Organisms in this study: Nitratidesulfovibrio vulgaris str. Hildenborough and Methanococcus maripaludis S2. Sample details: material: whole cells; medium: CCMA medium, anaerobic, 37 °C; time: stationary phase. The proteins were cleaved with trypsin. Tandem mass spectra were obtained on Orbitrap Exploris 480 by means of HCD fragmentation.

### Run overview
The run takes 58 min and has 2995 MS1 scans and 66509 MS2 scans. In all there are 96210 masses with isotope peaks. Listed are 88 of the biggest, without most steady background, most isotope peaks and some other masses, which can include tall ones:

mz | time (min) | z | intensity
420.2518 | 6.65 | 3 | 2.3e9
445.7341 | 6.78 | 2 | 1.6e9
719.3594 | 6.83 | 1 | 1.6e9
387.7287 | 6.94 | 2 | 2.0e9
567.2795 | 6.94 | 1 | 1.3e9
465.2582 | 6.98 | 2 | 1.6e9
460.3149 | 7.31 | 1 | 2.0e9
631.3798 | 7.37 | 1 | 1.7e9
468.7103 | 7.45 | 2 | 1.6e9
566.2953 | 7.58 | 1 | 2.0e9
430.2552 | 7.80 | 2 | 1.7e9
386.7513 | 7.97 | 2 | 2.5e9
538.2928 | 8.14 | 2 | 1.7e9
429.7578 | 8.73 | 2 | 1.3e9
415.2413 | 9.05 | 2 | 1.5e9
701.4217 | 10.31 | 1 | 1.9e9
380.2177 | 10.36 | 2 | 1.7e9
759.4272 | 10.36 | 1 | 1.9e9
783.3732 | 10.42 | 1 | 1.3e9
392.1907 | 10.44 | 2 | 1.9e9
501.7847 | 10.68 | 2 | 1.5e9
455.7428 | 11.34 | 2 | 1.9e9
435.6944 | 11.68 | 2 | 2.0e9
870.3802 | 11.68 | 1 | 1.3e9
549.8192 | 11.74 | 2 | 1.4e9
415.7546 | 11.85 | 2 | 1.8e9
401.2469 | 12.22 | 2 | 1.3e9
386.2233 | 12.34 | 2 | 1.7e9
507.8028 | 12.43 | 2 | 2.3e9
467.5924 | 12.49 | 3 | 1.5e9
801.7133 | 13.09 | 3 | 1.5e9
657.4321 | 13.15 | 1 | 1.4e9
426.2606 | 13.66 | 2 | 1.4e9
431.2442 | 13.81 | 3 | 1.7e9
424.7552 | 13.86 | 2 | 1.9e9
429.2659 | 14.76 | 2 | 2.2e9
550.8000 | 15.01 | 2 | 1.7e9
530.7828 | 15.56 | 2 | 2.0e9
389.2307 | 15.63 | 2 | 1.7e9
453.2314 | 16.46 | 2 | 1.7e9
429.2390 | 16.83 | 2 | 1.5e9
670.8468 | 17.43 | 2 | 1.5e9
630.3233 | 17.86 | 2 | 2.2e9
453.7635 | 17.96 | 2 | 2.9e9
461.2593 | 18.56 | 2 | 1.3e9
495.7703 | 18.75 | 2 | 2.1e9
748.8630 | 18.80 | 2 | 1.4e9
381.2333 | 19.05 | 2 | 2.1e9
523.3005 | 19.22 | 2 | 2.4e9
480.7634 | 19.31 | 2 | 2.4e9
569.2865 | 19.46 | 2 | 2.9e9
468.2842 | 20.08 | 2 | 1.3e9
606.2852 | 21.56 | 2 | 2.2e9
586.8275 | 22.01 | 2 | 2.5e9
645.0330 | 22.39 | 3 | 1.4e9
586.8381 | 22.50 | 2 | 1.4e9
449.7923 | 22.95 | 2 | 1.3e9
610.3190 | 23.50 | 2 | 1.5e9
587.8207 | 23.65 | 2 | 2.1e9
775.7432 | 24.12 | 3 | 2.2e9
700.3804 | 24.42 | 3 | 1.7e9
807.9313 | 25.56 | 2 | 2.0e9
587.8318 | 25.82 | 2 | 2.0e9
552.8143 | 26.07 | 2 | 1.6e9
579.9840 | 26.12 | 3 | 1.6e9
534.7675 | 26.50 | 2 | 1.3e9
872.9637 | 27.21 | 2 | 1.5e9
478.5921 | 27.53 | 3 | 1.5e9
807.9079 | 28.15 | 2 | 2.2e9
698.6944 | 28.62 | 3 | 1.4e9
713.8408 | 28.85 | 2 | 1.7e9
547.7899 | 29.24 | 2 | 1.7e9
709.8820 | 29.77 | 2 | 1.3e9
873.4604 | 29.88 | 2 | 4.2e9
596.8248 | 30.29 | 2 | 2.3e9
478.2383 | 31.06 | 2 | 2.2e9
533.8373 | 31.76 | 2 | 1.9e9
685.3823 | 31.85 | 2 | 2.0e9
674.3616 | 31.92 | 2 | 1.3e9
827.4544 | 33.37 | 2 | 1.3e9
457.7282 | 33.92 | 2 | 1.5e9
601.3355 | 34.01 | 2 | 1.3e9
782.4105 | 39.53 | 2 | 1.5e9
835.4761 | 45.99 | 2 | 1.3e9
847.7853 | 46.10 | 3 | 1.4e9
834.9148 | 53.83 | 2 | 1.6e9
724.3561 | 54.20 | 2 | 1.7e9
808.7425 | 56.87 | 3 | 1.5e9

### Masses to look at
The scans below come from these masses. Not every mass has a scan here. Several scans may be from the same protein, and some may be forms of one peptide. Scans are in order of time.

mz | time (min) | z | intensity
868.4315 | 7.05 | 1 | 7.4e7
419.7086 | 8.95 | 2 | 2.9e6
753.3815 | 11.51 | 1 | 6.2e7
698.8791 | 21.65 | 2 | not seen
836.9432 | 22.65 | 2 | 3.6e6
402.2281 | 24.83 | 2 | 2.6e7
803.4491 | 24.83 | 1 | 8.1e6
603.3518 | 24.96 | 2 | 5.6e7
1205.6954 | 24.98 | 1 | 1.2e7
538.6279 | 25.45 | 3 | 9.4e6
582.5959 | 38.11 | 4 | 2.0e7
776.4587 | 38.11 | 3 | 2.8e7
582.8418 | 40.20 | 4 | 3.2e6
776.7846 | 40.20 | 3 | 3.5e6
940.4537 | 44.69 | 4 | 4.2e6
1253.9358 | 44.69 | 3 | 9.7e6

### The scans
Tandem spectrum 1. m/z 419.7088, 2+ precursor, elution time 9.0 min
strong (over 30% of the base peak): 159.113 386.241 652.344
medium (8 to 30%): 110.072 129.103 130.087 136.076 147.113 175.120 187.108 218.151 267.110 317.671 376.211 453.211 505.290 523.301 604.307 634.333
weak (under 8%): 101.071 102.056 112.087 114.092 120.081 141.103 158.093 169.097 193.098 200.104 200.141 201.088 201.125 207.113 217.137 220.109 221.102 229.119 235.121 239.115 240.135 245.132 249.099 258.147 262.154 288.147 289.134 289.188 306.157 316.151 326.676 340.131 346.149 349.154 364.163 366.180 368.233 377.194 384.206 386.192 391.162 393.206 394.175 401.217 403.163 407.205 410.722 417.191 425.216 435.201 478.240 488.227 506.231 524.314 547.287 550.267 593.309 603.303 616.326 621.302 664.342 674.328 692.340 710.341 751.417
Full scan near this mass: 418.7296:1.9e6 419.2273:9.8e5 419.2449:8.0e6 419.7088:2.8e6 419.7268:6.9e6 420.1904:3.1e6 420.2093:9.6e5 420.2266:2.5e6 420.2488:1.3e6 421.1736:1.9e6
Labelled peaks: 175.12 (y1 +R); 262.15 (y2 +S); 547.29 (y5 +GEV); 604.31 (y6 +G); 349.15 (b4); 158.09 (y1-NH3); 207.11 (a2); 102.06 (E immonium); 112.09 (R-NH3 immonium); 136.08 (Y immonium)
Assignment: AYGGEVSR
How sure: 90%
Source protein: GMP synthase [glutamine-hydrolyzing] subunit A (guaAA, Q6LXA7, Methanococcus maripaludis)

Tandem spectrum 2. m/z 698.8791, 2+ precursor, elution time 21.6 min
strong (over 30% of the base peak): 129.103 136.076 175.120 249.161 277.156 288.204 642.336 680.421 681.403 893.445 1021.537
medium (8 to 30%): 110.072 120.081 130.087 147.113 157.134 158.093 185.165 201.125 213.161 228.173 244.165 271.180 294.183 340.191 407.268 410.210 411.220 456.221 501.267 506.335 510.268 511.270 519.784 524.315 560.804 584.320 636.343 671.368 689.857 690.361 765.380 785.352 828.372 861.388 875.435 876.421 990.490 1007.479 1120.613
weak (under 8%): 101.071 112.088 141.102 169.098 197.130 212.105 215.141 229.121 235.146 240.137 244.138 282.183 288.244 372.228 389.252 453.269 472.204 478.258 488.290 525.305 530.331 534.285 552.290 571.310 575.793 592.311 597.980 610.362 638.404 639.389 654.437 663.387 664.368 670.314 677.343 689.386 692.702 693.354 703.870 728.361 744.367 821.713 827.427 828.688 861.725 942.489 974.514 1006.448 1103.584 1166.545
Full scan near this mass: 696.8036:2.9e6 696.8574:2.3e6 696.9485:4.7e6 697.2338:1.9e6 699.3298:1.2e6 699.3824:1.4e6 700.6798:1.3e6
Labelled peaks: 147.11 (y1 +K); 294.18 (y2 +F); 407.27 (y3 +L); 636.34 (y5 +ND); 765.38 (y6 +E); 893.45 (y7 +Q); 1021.54 (y8 +K); 511.27 (y8^2+); 1120.61 (y9 +V); 560.80 (y9^2+); 642.34 (y10^2+ +Y); 277.16 (b2 +IY); 990.49 (b8); 1103.58 (b9 +L); 552.29 (b9^2+); 129.10 (y1-H2O); 130.09 (y1-NH3); 875.44 (y7-H2O); 876.42 (y7-NH3); 249.16 (a2); 690.36 (parent-NH3^2+); 472.20 (int(ENDL)); 101.07 (Q immonium); 120.08 (F immonium); 136.08 (Y immonium)
Assignment: IYVKQENDLFK
How sure: 99%
Source protein: GMP synthase [glutamine-hydrolyzing] subunit A (guaAA, Q6LXA7, Methanococcus maripaludis)

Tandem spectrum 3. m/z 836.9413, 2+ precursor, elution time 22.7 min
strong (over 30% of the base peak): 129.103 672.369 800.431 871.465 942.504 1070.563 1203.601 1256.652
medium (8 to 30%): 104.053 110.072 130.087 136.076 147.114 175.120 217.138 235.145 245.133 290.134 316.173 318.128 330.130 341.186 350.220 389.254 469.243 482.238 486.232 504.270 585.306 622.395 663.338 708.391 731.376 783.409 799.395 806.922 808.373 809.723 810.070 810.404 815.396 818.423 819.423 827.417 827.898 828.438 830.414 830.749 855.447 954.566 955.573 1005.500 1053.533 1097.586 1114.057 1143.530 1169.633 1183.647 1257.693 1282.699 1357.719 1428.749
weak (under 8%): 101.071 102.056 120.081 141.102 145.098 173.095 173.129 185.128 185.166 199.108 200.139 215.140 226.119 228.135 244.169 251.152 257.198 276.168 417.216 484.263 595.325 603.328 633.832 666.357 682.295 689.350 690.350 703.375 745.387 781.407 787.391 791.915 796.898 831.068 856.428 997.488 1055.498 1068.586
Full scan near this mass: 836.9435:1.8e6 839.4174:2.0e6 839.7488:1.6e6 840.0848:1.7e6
Labelled peaks: 175.12 (y1 +R); 276.17 (y2 +T); 389.25 (y3 +I); 672.37 (y6 +PAD); 800.43 (y7 +Q); 871.47 (y8 +A); 942.50 (y9 +A); 1070.56 (y10 +Q); 1169.63 (y11 +V); 1256.65 (y12 +S); 1357.72 (y13 +T); 1428.75 (y14 +A); 245.13 (b2 +ML); 316.17 (b3 +A); 417.22 (b4 +T); 603.33 (b6 +SV); 731.38 (b7 +Q); 783.41 (y7-NH3); 1053.53 (y10-NH3); 486.23 (b5-H2O); 855.45 (b9-H2O); 856.43 (b9-NH3); 217.14 (a2); 828.44 (parent-NH3^2+); 145.10 (int(AT-CO)); 173.10 (int(AT)); 185.13 (int(LA)); 200.14 (int(VQ-CO)); 215.14 (int(IT)); 226.12 (int(QP)); 228.14 (int(VQ)); 101.07 (Q immonium); 104.05 (M immonium)
Assignment: MLATSVQAAQPADITR
How sure: 99%
Source protein: Peptidase, M16 family (DVU_1430, Q72C54, Nitratidesulfovibrio vulgaris)

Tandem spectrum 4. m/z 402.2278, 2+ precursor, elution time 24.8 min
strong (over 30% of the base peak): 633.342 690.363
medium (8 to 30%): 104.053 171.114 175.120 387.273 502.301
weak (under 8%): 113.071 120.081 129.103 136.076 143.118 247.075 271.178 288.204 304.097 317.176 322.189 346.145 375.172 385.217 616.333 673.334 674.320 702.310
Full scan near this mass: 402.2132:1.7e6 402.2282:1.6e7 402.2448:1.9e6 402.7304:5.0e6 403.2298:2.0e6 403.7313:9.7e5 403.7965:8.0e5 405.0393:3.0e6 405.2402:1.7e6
Labelled peaks: 175.12 (y1 +R); 288.20 (y2 +L); 387.27 (y3 +V); 502.30 (y4 +D); 633.34 (y5 +M); 317.18 (y5^2+); 690.36 (y6 +G); 171.11 (b2 +LG); 271.18 (y2-NH3); 673.33 (y6-NH3); 143.12 (a2); 247.08 (int(MD)); 304.10 (int(GMD)); 346.15 (int(MDV)); 104.05 (M immonium)
Assignment: LGMDVLR
How sure: 99%
Source protein: Peptidase, M16 family (DVU_1430, Q72C54, Nitratidesulfovibrio vulgaris)

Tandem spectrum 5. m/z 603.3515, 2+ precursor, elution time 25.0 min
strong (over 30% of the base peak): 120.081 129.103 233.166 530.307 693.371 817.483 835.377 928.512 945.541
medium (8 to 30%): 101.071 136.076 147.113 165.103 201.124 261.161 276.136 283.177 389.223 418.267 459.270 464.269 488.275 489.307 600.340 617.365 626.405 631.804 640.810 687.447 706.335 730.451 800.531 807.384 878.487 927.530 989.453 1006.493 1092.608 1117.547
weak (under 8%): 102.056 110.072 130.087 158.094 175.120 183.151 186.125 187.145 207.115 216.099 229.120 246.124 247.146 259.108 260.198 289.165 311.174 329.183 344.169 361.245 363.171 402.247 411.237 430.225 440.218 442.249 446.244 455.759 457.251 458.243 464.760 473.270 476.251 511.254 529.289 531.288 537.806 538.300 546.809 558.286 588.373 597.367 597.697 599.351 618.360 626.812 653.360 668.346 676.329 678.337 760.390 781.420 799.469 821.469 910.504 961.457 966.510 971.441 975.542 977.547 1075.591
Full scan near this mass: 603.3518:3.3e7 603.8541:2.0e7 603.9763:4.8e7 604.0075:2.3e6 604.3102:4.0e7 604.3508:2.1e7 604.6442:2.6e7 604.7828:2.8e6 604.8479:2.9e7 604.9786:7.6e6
Labelled peaks: 147.11 (y1 +K); 260.20 (y2 +L); 361.25 (y3 +T); 418.27 (y4 +G); 489.31 (y5 +A); 617.37 (y6 +Q); 730.45 (y7 +L); 817.48 (y8 +S); 945.54 (y9 +Q); 473.27 (y9^2+); 1092.61 (y10 +F); 546.81 (y10^2+); 261.16 (b2 +IF); 389.22 (b3 +Q); 476.25 (b4 +S); 129.10 (y1-H2O); 130.09 (y1-NH3); 599.35 (y6-H2O); 600.34 (y6-NH3); 799.47 (y8-H2O); 927.53 (y9-H2O); 928.51 (y9-NH3); 464.27 (y9-H2O^2+); 464.76 (y9-NH3^2+); 1075.59 (y10-NH3); 537.81 (y10-H2O^2+); 538.30 (y10-NH3^2+); 458.24 (b4-H2O); 233.17 (a2); 201.12 (int(SL)); 216.10 (int(QS)); 276.14 (int(FQ)); 311.17 (int(QSL-H2O)); 329.18 (int(QSL)); 363.17 (int(FQS)); 101.07 (Q immonium); 120.08 (F immonium)
Assignment: IFQSLQAGTLK
How sure: 99%
Source protein: Peptidase, M16 family (DVU_1430, Q72C54, Nitratidesulfovibrio vulgaris)
Probable co-eluting peptide: SWRFEEPGKYAGLGGR (3+, m/z 603.98): 175.12 (y1); 289.17 (y3); 402.25 (y4); 430.23 (b3); 459.27 (y5); 530.31 (y6); 693.37 (y7); 706.34 (b5); 821.47 (y8); 835.38 (b6); 878.49 (y9); 975.54 (y10); 989.45 (b8); 1117.55 (b9)

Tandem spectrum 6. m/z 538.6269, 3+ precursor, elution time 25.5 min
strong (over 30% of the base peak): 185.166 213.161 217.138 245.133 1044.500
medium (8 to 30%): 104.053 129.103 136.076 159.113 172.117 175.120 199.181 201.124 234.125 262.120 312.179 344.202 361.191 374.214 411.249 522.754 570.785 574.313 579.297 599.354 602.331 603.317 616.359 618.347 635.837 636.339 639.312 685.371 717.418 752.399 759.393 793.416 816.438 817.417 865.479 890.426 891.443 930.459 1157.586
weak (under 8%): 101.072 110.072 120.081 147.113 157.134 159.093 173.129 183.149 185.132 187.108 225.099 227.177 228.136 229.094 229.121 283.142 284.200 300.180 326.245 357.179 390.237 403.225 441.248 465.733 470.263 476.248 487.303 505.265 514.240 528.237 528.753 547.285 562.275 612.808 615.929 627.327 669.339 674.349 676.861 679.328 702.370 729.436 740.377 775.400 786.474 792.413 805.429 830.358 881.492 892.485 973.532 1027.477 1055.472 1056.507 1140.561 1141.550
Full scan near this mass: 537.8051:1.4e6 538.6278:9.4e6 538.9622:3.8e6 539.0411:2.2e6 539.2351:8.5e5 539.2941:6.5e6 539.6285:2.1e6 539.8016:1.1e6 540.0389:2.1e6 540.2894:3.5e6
Labelled peaks: 175.12 (y1 +R); 312.18 (y2 +H); 411.25 (y3 +V); 574.31 (y4 +Y); 702.37 (y5 +Q); 759.39 (y6 +G); 930.46 (y8 +NG); 465.73 (y8^2+); 1044.50 (y9 +N); 522.75 (y9^2+); 1157.59 (y10 +L); 579.30 (y10^2+); 635.84 (y11^2+ +I); 685.37 (y12^2+ +V); 245.13 (b2 +MI); 344.20 (b3 +V); 1027.48 (y9-NH3); 514.24 (y9-NH3^2+); 1140.56 (y10-NH3); 570.79 (y10-NH3^2+); 627.33 (y11-NH3^2+); 676.86 (y12-NH3^2+); 217.14 (a2); 199.18 (int(IL-CO)); 227.18 (int(IL)); 228.14 (int(LN)); 229.09 (int(NN)); 101.07 (Q immonium); 104.05 (M immonium); 110.07 (H immonium); 136.08 (Y immonium); 636.34 (y11^2+ isotope)
Assignment: MIVILNNGGQYVHR
How sure: 99%
Source protein: GMP synthase [glutamine-hydrolyzing] subunit A (guaAA, Q6LXA7, Methanococcus maripaludis)
Probable co-eluting peptide: VLILYGGGSAK (2+, m/z 539.32): 147.11 (y1); 213.16 (b2); 326.25 (b3); 476.25 (y6); 639.31 (y7); 752.40 (y8); 865.48 (y9)

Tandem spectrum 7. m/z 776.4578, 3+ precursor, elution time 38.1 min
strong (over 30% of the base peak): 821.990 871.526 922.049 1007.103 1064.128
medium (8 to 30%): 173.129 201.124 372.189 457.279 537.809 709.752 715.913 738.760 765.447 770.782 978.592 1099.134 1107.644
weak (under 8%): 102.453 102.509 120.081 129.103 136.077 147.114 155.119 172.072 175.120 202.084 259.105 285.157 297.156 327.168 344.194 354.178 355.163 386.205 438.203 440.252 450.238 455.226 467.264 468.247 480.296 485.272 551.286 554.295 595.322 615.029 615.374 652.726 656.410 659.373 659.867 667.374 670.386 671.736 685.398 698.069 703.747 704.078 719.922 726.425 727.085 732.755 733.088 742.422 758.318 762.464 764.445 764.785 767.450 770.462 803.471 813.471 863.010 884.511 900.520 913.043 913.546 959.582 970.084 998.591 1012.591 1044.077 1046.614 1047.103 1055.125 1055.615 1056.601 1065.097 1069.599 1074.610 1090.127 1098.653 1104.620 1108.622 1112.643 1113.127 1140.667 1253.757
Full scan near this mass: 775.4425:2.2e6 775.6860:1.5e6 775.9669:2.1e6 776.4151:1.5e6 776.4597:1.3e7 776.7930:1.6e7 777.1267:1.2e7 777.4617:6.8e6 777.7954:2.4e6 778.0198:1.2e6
Labelled peaks: 175.12 (y1 +R); 656.41 (y6); 959.58 (y8 +RF); 480.30 (y8^2+); 1074.61 (y9 +D); 537.81 (y9^2+); 595.32 (y10^2+ +D); 659.37 (y11^2+ +K); 715.91 (y12^2+ +L); 765.45 (y13^2+ +V); 821.99 (y14^2+ +L); 871.53 (y15^2+ +V); 922.05 (y16^2+ +T); 978.59 (y17^2+ +L); 1007.10 (y18^2+ +G); 671.74 (y18^3+); 1064.13 (y19^2+ +N); 709.75 (y19^3+); 1107.64 (y20^2+ +S); 738.76 (y20^3+); 201.12 (b2 +LS); 372.19 (b4 +NG); 485.27 (b5 +L); 685.40 (b7 +TV); 1253.76 (b12); 1056.60 (y9-H2O); 813.47 (y14-NH3^2+); 863.01 (y15-NH3^2+); 913.04 (y16-H2O^2+); 913.55 (y16-NH3^2+); 970.08 (y17-NH3^2+); 998.59 (y18-NH3^2+); 1055.13 (y19-H2O^2+); 1055.62 (y19-NH3^2+); 1099.13 (y20-NH3^2+); 297.16 (b3-H2O); 354.18 (b4-H2O); 355.16 (b4-NH3); 467.26 (b5-H2O); 468.25 (b5-NH3); 667.37 (b7-H2O); 173.13 (a2); 344.19 (a4); 457.28 (a5); 770.46 (parent-H2O^3+); 770.78 (parent-NH3^3+); 172.07 (int(NG)); 202.08 (int(SN)); 259.11 (int(SNG)); 285.16 (int(NGL)); 386.21 (int(NGLT)); 120.08 (F immonium)
Assignment: LSNGLTVLVLKDDRFPLASLR
How sure: 99%
Source protein: Peptidase, M16 family (DVU_1430, Q72C54, Nitratidesulfovibrio vulgaris)

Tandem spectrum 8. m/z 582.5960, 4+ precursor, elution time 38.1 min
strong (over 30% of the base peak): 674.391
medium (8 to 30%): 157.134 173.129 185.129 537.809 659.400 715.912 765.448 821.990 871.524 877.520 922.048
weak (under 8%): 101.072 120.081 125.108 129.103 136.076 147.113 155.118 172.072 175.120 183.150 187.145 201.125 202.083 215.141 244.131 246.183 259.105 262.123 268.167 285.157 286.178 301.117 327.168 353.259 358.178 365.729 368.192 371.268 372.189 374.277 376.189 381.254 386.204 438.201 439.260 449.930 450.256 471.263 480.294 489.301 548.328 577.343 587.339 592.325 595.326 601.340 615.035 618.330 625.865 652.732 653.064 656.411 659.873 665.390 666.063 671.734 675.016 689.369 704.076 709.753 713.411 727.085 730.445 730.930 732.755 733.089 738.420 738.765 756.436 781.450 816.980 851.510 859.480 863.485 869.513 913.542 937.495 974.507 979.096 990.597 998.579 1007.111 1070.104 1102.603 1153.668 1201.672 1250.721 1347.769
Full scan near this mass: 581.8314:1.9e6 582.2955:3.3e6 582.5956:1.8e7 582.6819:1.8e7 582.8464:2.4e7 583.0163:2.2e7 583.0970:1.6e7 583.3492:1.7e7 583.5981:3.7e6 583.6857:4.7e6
Same neutral mass as scan 7, in a different charge state and at about the same time. Recurring here: that scan's y13^2+, y14^2+, y15^2+, y16^2+, y18^2+, y18^3+, y19^3+ and y20^3+.
Labelled peaks: 175.12 (y1 +R); 656.41 (y6); 480.29 (y8^2+ +RF); 537.81 (y9^2+ +D); 595.33 (y10^2+ +D); 715.91 (y12^2+ +LK); 765.45 (y13^2+ +V); 821.99 (y14^2+ +L); 548.33 (y14^3+); 871.52 (y15^2+ +V); 922.05 (y16^2+ +T); 615.04 (y16^3+); 652.73 (y17^3+ +L); 1007.11 (y18^2+ +G); 671.73 (y18^3+); 709.75 (y19^3+ +N); 738.77 (y20^3+ +S); 201.13 (b2 +LS); 372.19 (b4 +NG); 756.44 (y13-H2O^2+); 913.54 (y16-NH3^2+); 998.58 (y18-NH3^2+); 781.45 (b8-NH3); 173.13 (a2); 259.11 (int(SNG)); 285.16 (int(NGL)); 386.20 (int(NGLT)); 120.08 (F immonium); 653.06 (y17^3+ isotope)
Assignment: LSNGLTVLVLKDDRFPLASLR
How sure: 99%
Source protein: Peptidase, M16 family (DVU_1430, Q72C54, Nitratidesulfovibrio vulgaris)
Probable co-eluting peptide: LATLPPYLFAGIDKVK (3+, m/z 582.68): 147.11 (y1); 185.13 (b2); 246.18 (y2); 286.18 (b3); 374.28 (y3); 730.45 (y7); 869.51 (b8); 877.52 (y8); 990.60 (y9); 1153.67 (y10); 1250.72 (y11); 1347.77 (y12)

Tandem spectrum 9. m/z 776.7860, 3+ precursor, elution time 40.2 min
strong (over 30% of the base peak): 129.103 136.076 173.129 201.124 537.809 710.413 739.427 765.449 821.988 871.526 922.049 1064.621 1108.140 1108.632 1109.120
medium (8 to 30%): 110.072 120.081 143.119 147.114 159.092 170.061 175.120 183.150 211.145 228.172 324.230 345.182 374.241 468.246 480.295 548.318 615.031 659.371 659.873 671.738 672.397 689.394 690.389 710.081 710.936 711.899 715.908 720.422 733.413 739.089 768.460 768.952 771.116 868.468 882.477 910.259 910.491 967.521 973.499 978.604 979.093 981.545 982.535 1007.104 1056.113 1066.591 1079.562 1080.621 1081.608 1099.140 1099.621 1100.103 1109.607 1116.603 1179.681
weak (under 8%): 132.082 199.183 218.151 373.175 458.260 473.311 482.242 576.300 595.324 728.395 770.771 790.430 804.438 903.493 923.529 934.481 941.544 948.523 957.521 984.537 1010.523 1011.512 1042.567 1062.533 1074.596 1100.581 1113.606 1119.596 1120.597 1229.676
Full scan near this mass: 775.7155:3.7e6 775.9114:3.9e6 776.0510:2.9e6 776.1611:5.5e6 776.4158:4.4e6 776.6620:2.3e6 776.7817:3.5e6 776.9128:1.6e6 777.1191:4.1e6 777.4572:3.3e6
Against scan 8, the neutral mass is about 0.98 Da heavier. The peaks in common include scan 8's y10^2+, y12^2+, y13^2+, y14^2+, y15^2+, y16^2+, y18^2+ and y18^3+. Shifted by that mass, divided by the ion's charge: that scan's b4 to 373.18, y19^3+ to 710.08, y20^3+ to 739.09.
Labelled peaks: 175.12 (y1 +R); 480.30 (y8^2+); 537.81 (y9^2+ +D); 595.32 (y10^2+ +D); 659.37 (y11^2+ +K); 715.91 (y12^2+ +L); 765.45 (y13^2+ +V); 821.99 (y14^2+ +L); 871.53 (y15^2+ +V); 922.05 (y16^2+ +T); 978.60 (y17^2+ +L); 1007.10 (y18^2+ +G); 671.74 (y18^3+); 1064.62 (y19^2+ +N(+0.98)); 710.08 (y19^3+); 1108.14 (y20^2+ +S); 739.09 (y20^3+); 201.12 (b2 +LS); 373.18 (b4 +N(+0.98)G); 1056.11 (y19-NH3^2+); 1099.14 (y20-H2O^2+); 1099.62 (y20-NH3^2+); 468.25 (b5-H2O); 173.13 (a2); 770.77 (parent-H2O^3+); 771.12 (parent-NH3^3+); 120.08 (F immonium); 659.87 (y11^2+ isotope); 710.41 (y19^3+ isotope); 739.43 (y20^3+ isotope); 1108.63 (y20^2+ isotope)
Assignment: LSN(+0.98)GLTVLVLKDDRFPLASLR
How sure: 99%
Source protein: Peptidase, M16 family (DVU_1430, Q72C54, Nitratidesulfovibrio vulgaris)

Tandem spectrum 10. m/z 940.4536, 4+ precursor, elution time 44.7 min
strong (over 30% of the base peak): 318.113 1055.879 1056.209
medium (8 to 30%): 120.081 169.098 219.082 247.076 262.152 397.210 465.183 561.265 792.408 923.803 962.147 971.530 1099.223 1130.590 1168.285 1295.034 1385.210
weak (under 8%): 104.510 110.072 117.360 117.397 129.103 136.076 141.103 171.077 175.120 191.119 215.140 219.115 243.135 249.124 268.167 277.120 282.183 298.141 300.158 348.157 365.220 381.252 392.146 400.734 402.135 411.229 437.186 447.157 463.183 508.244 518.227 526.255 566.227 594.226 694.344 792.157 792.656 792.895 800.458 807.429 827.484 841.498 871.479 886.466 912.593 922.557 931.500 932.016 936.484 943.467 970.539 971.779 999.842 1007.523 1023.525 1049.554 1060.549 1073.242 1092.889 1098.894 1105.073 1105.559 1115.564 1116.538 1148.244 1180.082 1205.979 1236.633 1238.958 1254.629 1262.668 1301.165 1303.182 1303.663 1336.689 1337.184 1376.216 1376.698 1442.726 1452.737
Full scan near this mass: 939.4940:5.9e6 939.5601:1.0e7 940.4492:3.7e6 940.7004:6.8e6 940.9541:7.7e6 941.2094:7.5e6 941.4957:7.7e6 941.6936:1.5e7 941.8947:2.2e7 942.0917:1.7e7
Labelled peaks: 175.12 (y1 +R); 262.15 (y2 +S); 561.27 (y5 +SPD); 943.47 (y17^2+); 1007.52 (y18^2+ +K); 1115.56 (y20^2+ +SE); 1180.08 (y21^2+ +E); 1236.63 (y22^2+ +L); 1301.17 (y23^2+ +E); 1336.69 (y24^2+ +A); 1385.21 (y25^2+ +P); 923.80 (y25^3+); 1442.73 (y26^2+ +D); 962.15 (y26^3+); 999.84 (y27^3+ +L); 1023.53 (y28^3+ +A); 1055.88 (y29^3+ +P); 1098.89 (y30^3+ +E); 247.08 (b2 +DM); 318.11 (b3 +A); 465.18 (b4 +F); 594.23 (b5 +E); 1376.70 (y25-NH3^2+); 219.08 (a2); 437.19 (a4); 282.18 (int(PAL)); 298.14 (int(EPA)); 300.16 (int(ALD)); 348.16 (int(AFE)); 397.21 (int(PALD)); 411.23 (int(EPAL)); 120.08 (F immonium); 1056.21 (y29^3+ isotope); 1099.22 (y30^3+ isotope); 1337.18 (y24^2+ isotope)
Assignment: DMAFEPALDPAELESEKDVVIAELQRGEDSPDSR
How sure: 90%
Source protein: Peptidase, M16 family (DVU_1430, Q72C54, Nitratidesulfovibrio vulgaris)

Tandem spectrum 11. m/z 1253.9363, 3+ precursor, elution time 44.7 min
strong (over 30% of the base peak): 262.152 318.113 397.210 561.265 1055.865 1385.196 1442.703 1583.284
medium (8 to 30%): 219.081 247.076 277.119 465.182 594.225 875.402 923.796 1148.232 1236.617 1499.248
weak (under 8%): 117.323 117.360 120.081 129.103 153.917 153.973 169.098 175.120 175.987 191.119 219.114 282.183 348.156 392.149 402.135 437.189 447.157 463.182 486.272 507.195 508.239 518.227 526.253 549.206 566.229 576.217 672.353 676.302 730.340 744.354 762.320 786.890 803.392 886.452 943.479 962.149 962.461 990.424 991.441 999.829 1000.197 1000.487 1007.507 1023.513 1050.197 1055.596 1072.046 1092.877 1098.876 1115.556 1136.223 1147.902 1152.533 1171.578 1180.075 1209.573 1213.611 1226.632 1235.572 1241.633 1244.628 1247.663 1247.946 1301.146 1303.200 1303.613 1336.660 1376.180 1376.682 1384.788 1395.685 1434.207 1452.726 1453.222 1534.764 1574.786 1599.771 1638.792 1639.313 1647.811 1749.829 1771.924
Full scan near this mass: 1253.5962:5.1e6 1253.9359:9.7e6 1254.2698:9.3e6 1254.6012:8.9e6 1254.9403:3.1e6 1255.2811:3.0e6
Labelled peaks: 175.12 (y1 +R); 262.15 (y2 +S); 561.27 (y5 +SPD); 676.30 (y6 +D); 730.34 (y13^2+); 786.89 (y14^2+ +I); 943.48 (y17^2+ +DVV); 1007.51 (y18^2+ +K); 1072.05 (y19^2+ +E); 1115.56 (y20^2+ +S); 1180.08 (y21^2+ +E); 1236.62 (y22^2+ +L); 1301.15 (y23^2+ +E); 1336.66 (y24^2+ +A); 1385.20 (y25^2+ +P); 1442.70 (y26^2+ +D); 1499.25 (y27^2+ +L); 1534.76 (y28^2+ +A); 1583.28 (y29^2+ +P); 1647.81 (y30^2+ +E); 1147.90 (y31^3+ +F); 247.08 (b2 +DM); 318.11 (b3 +A); 465.18 (b4 +F); 594.23 (b5 +E); 762.32 (b7 +PA); 875.40 (b8 +L); 990.42 (b9 +D); 1599.77 (b29^2+); 1171.58 (y21-NH3^2+); 1376.18 (y25-H2O^2+); 1376.68 (y25-NH3^2+); 1434.21 (y26-NH3^2+); 1574.79 (y29-NH3^2+); 1638.79 (y30-H2O^2+); 1639.31 (y30-NH3^2+); 576.22 (b5-H2O); 219.08 (a2); 437.19 (a4); 566.23 (a5); 169.10 (int(PA)); 191.12 (int(AF-CO)); 219.11 (int(AF)); 277.12 (int(FE)); 282.18 (int(PAL)); 348.16 (int(AFE)); 397.21 (int(PALD)); 120.08 (F immonium); 1148.23 (y31^3+ isotope)
Assignment: DMAFEPALDPAELESEKDVVIAELQRGEDSPDSR at M+1
How sure: 99%
Source protein: Peptidase, M16 family (DVU_1430, Q72C54, Nitratidesulfovibrio vulgaris)

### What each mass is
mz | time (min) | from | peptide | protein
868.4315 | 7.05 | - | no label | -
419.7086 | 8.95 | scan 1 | AYGGEVSR | guaAA
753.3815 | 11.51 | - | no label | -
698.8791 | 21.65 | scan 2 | IYVKQENDLFK | guaAA
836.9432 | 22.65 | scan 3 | MLATSVQAAQPADITR | Peptidase, M16 family (Q72C54)
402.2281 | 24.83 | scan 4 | LGMDVLR | Peptidase, M16 family (Q72C54)
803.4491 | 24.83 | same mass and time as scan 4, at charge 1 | LGMDVLR | Peptidase, M16 family (Q72C54)
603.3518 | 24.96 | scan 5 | IFQSLQAGTLK | Peptidase, M16 family (Q72C54)
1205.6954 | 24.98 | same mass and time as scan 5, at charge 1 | IFQSLQAGTLK | Peptidase, M16 family (Q72C54)
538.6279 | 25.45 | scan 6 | MIVILNNGGQYVHR | guaAA
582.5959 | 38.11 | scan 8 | LSNGLTVLVLKDDRFPLASLR | Peptidase, M16 family (Q72C54)
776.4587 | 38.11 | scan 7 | LSNGLTVLVLKDDRFPLASLR | Peptidase, M16 family (Q72C54)
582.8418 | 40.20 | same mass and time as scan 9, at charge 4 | LSN(+0.98)GLTVLVLKDDRFPLASLR | Peptidase, M16 family (Q72C54)
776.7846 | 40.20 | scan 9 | LSN(+0.98)GLTVLVLKDDRFPLASLR | Peptidase, M16 family (Q72C54)
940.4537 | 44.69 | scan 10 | DMAFEPALDPAELESEKDVVIAELQRGEDSPDSR | Peptidase, M16 family (Q72C54)
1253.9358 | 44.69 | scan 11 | DMAFEPALDPAELESEKDVVIAELQRGEDSPDSR at M+1 | Peptidase, M16 family (Q72C54)

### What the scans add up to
- Scans 1, 2 and 6: 3 peptides of GMP synthase [glutamine-hydrolyzing] subunit A (guaAA, Q6LXA7, Methanococcus maripaludis). These scans cover residues 1-14, 85-92 and 103-113 of its 189 residues.
- Scans 3, 4, 5, 7, 8, 9, 10 and 11: 5 peptides of Peptidase, M16 family (DVU_1430, Q72C54, Nitratidesulfovibrio vulgaris). These scans cover residues 15-51 and 121-172 of its 868 residues.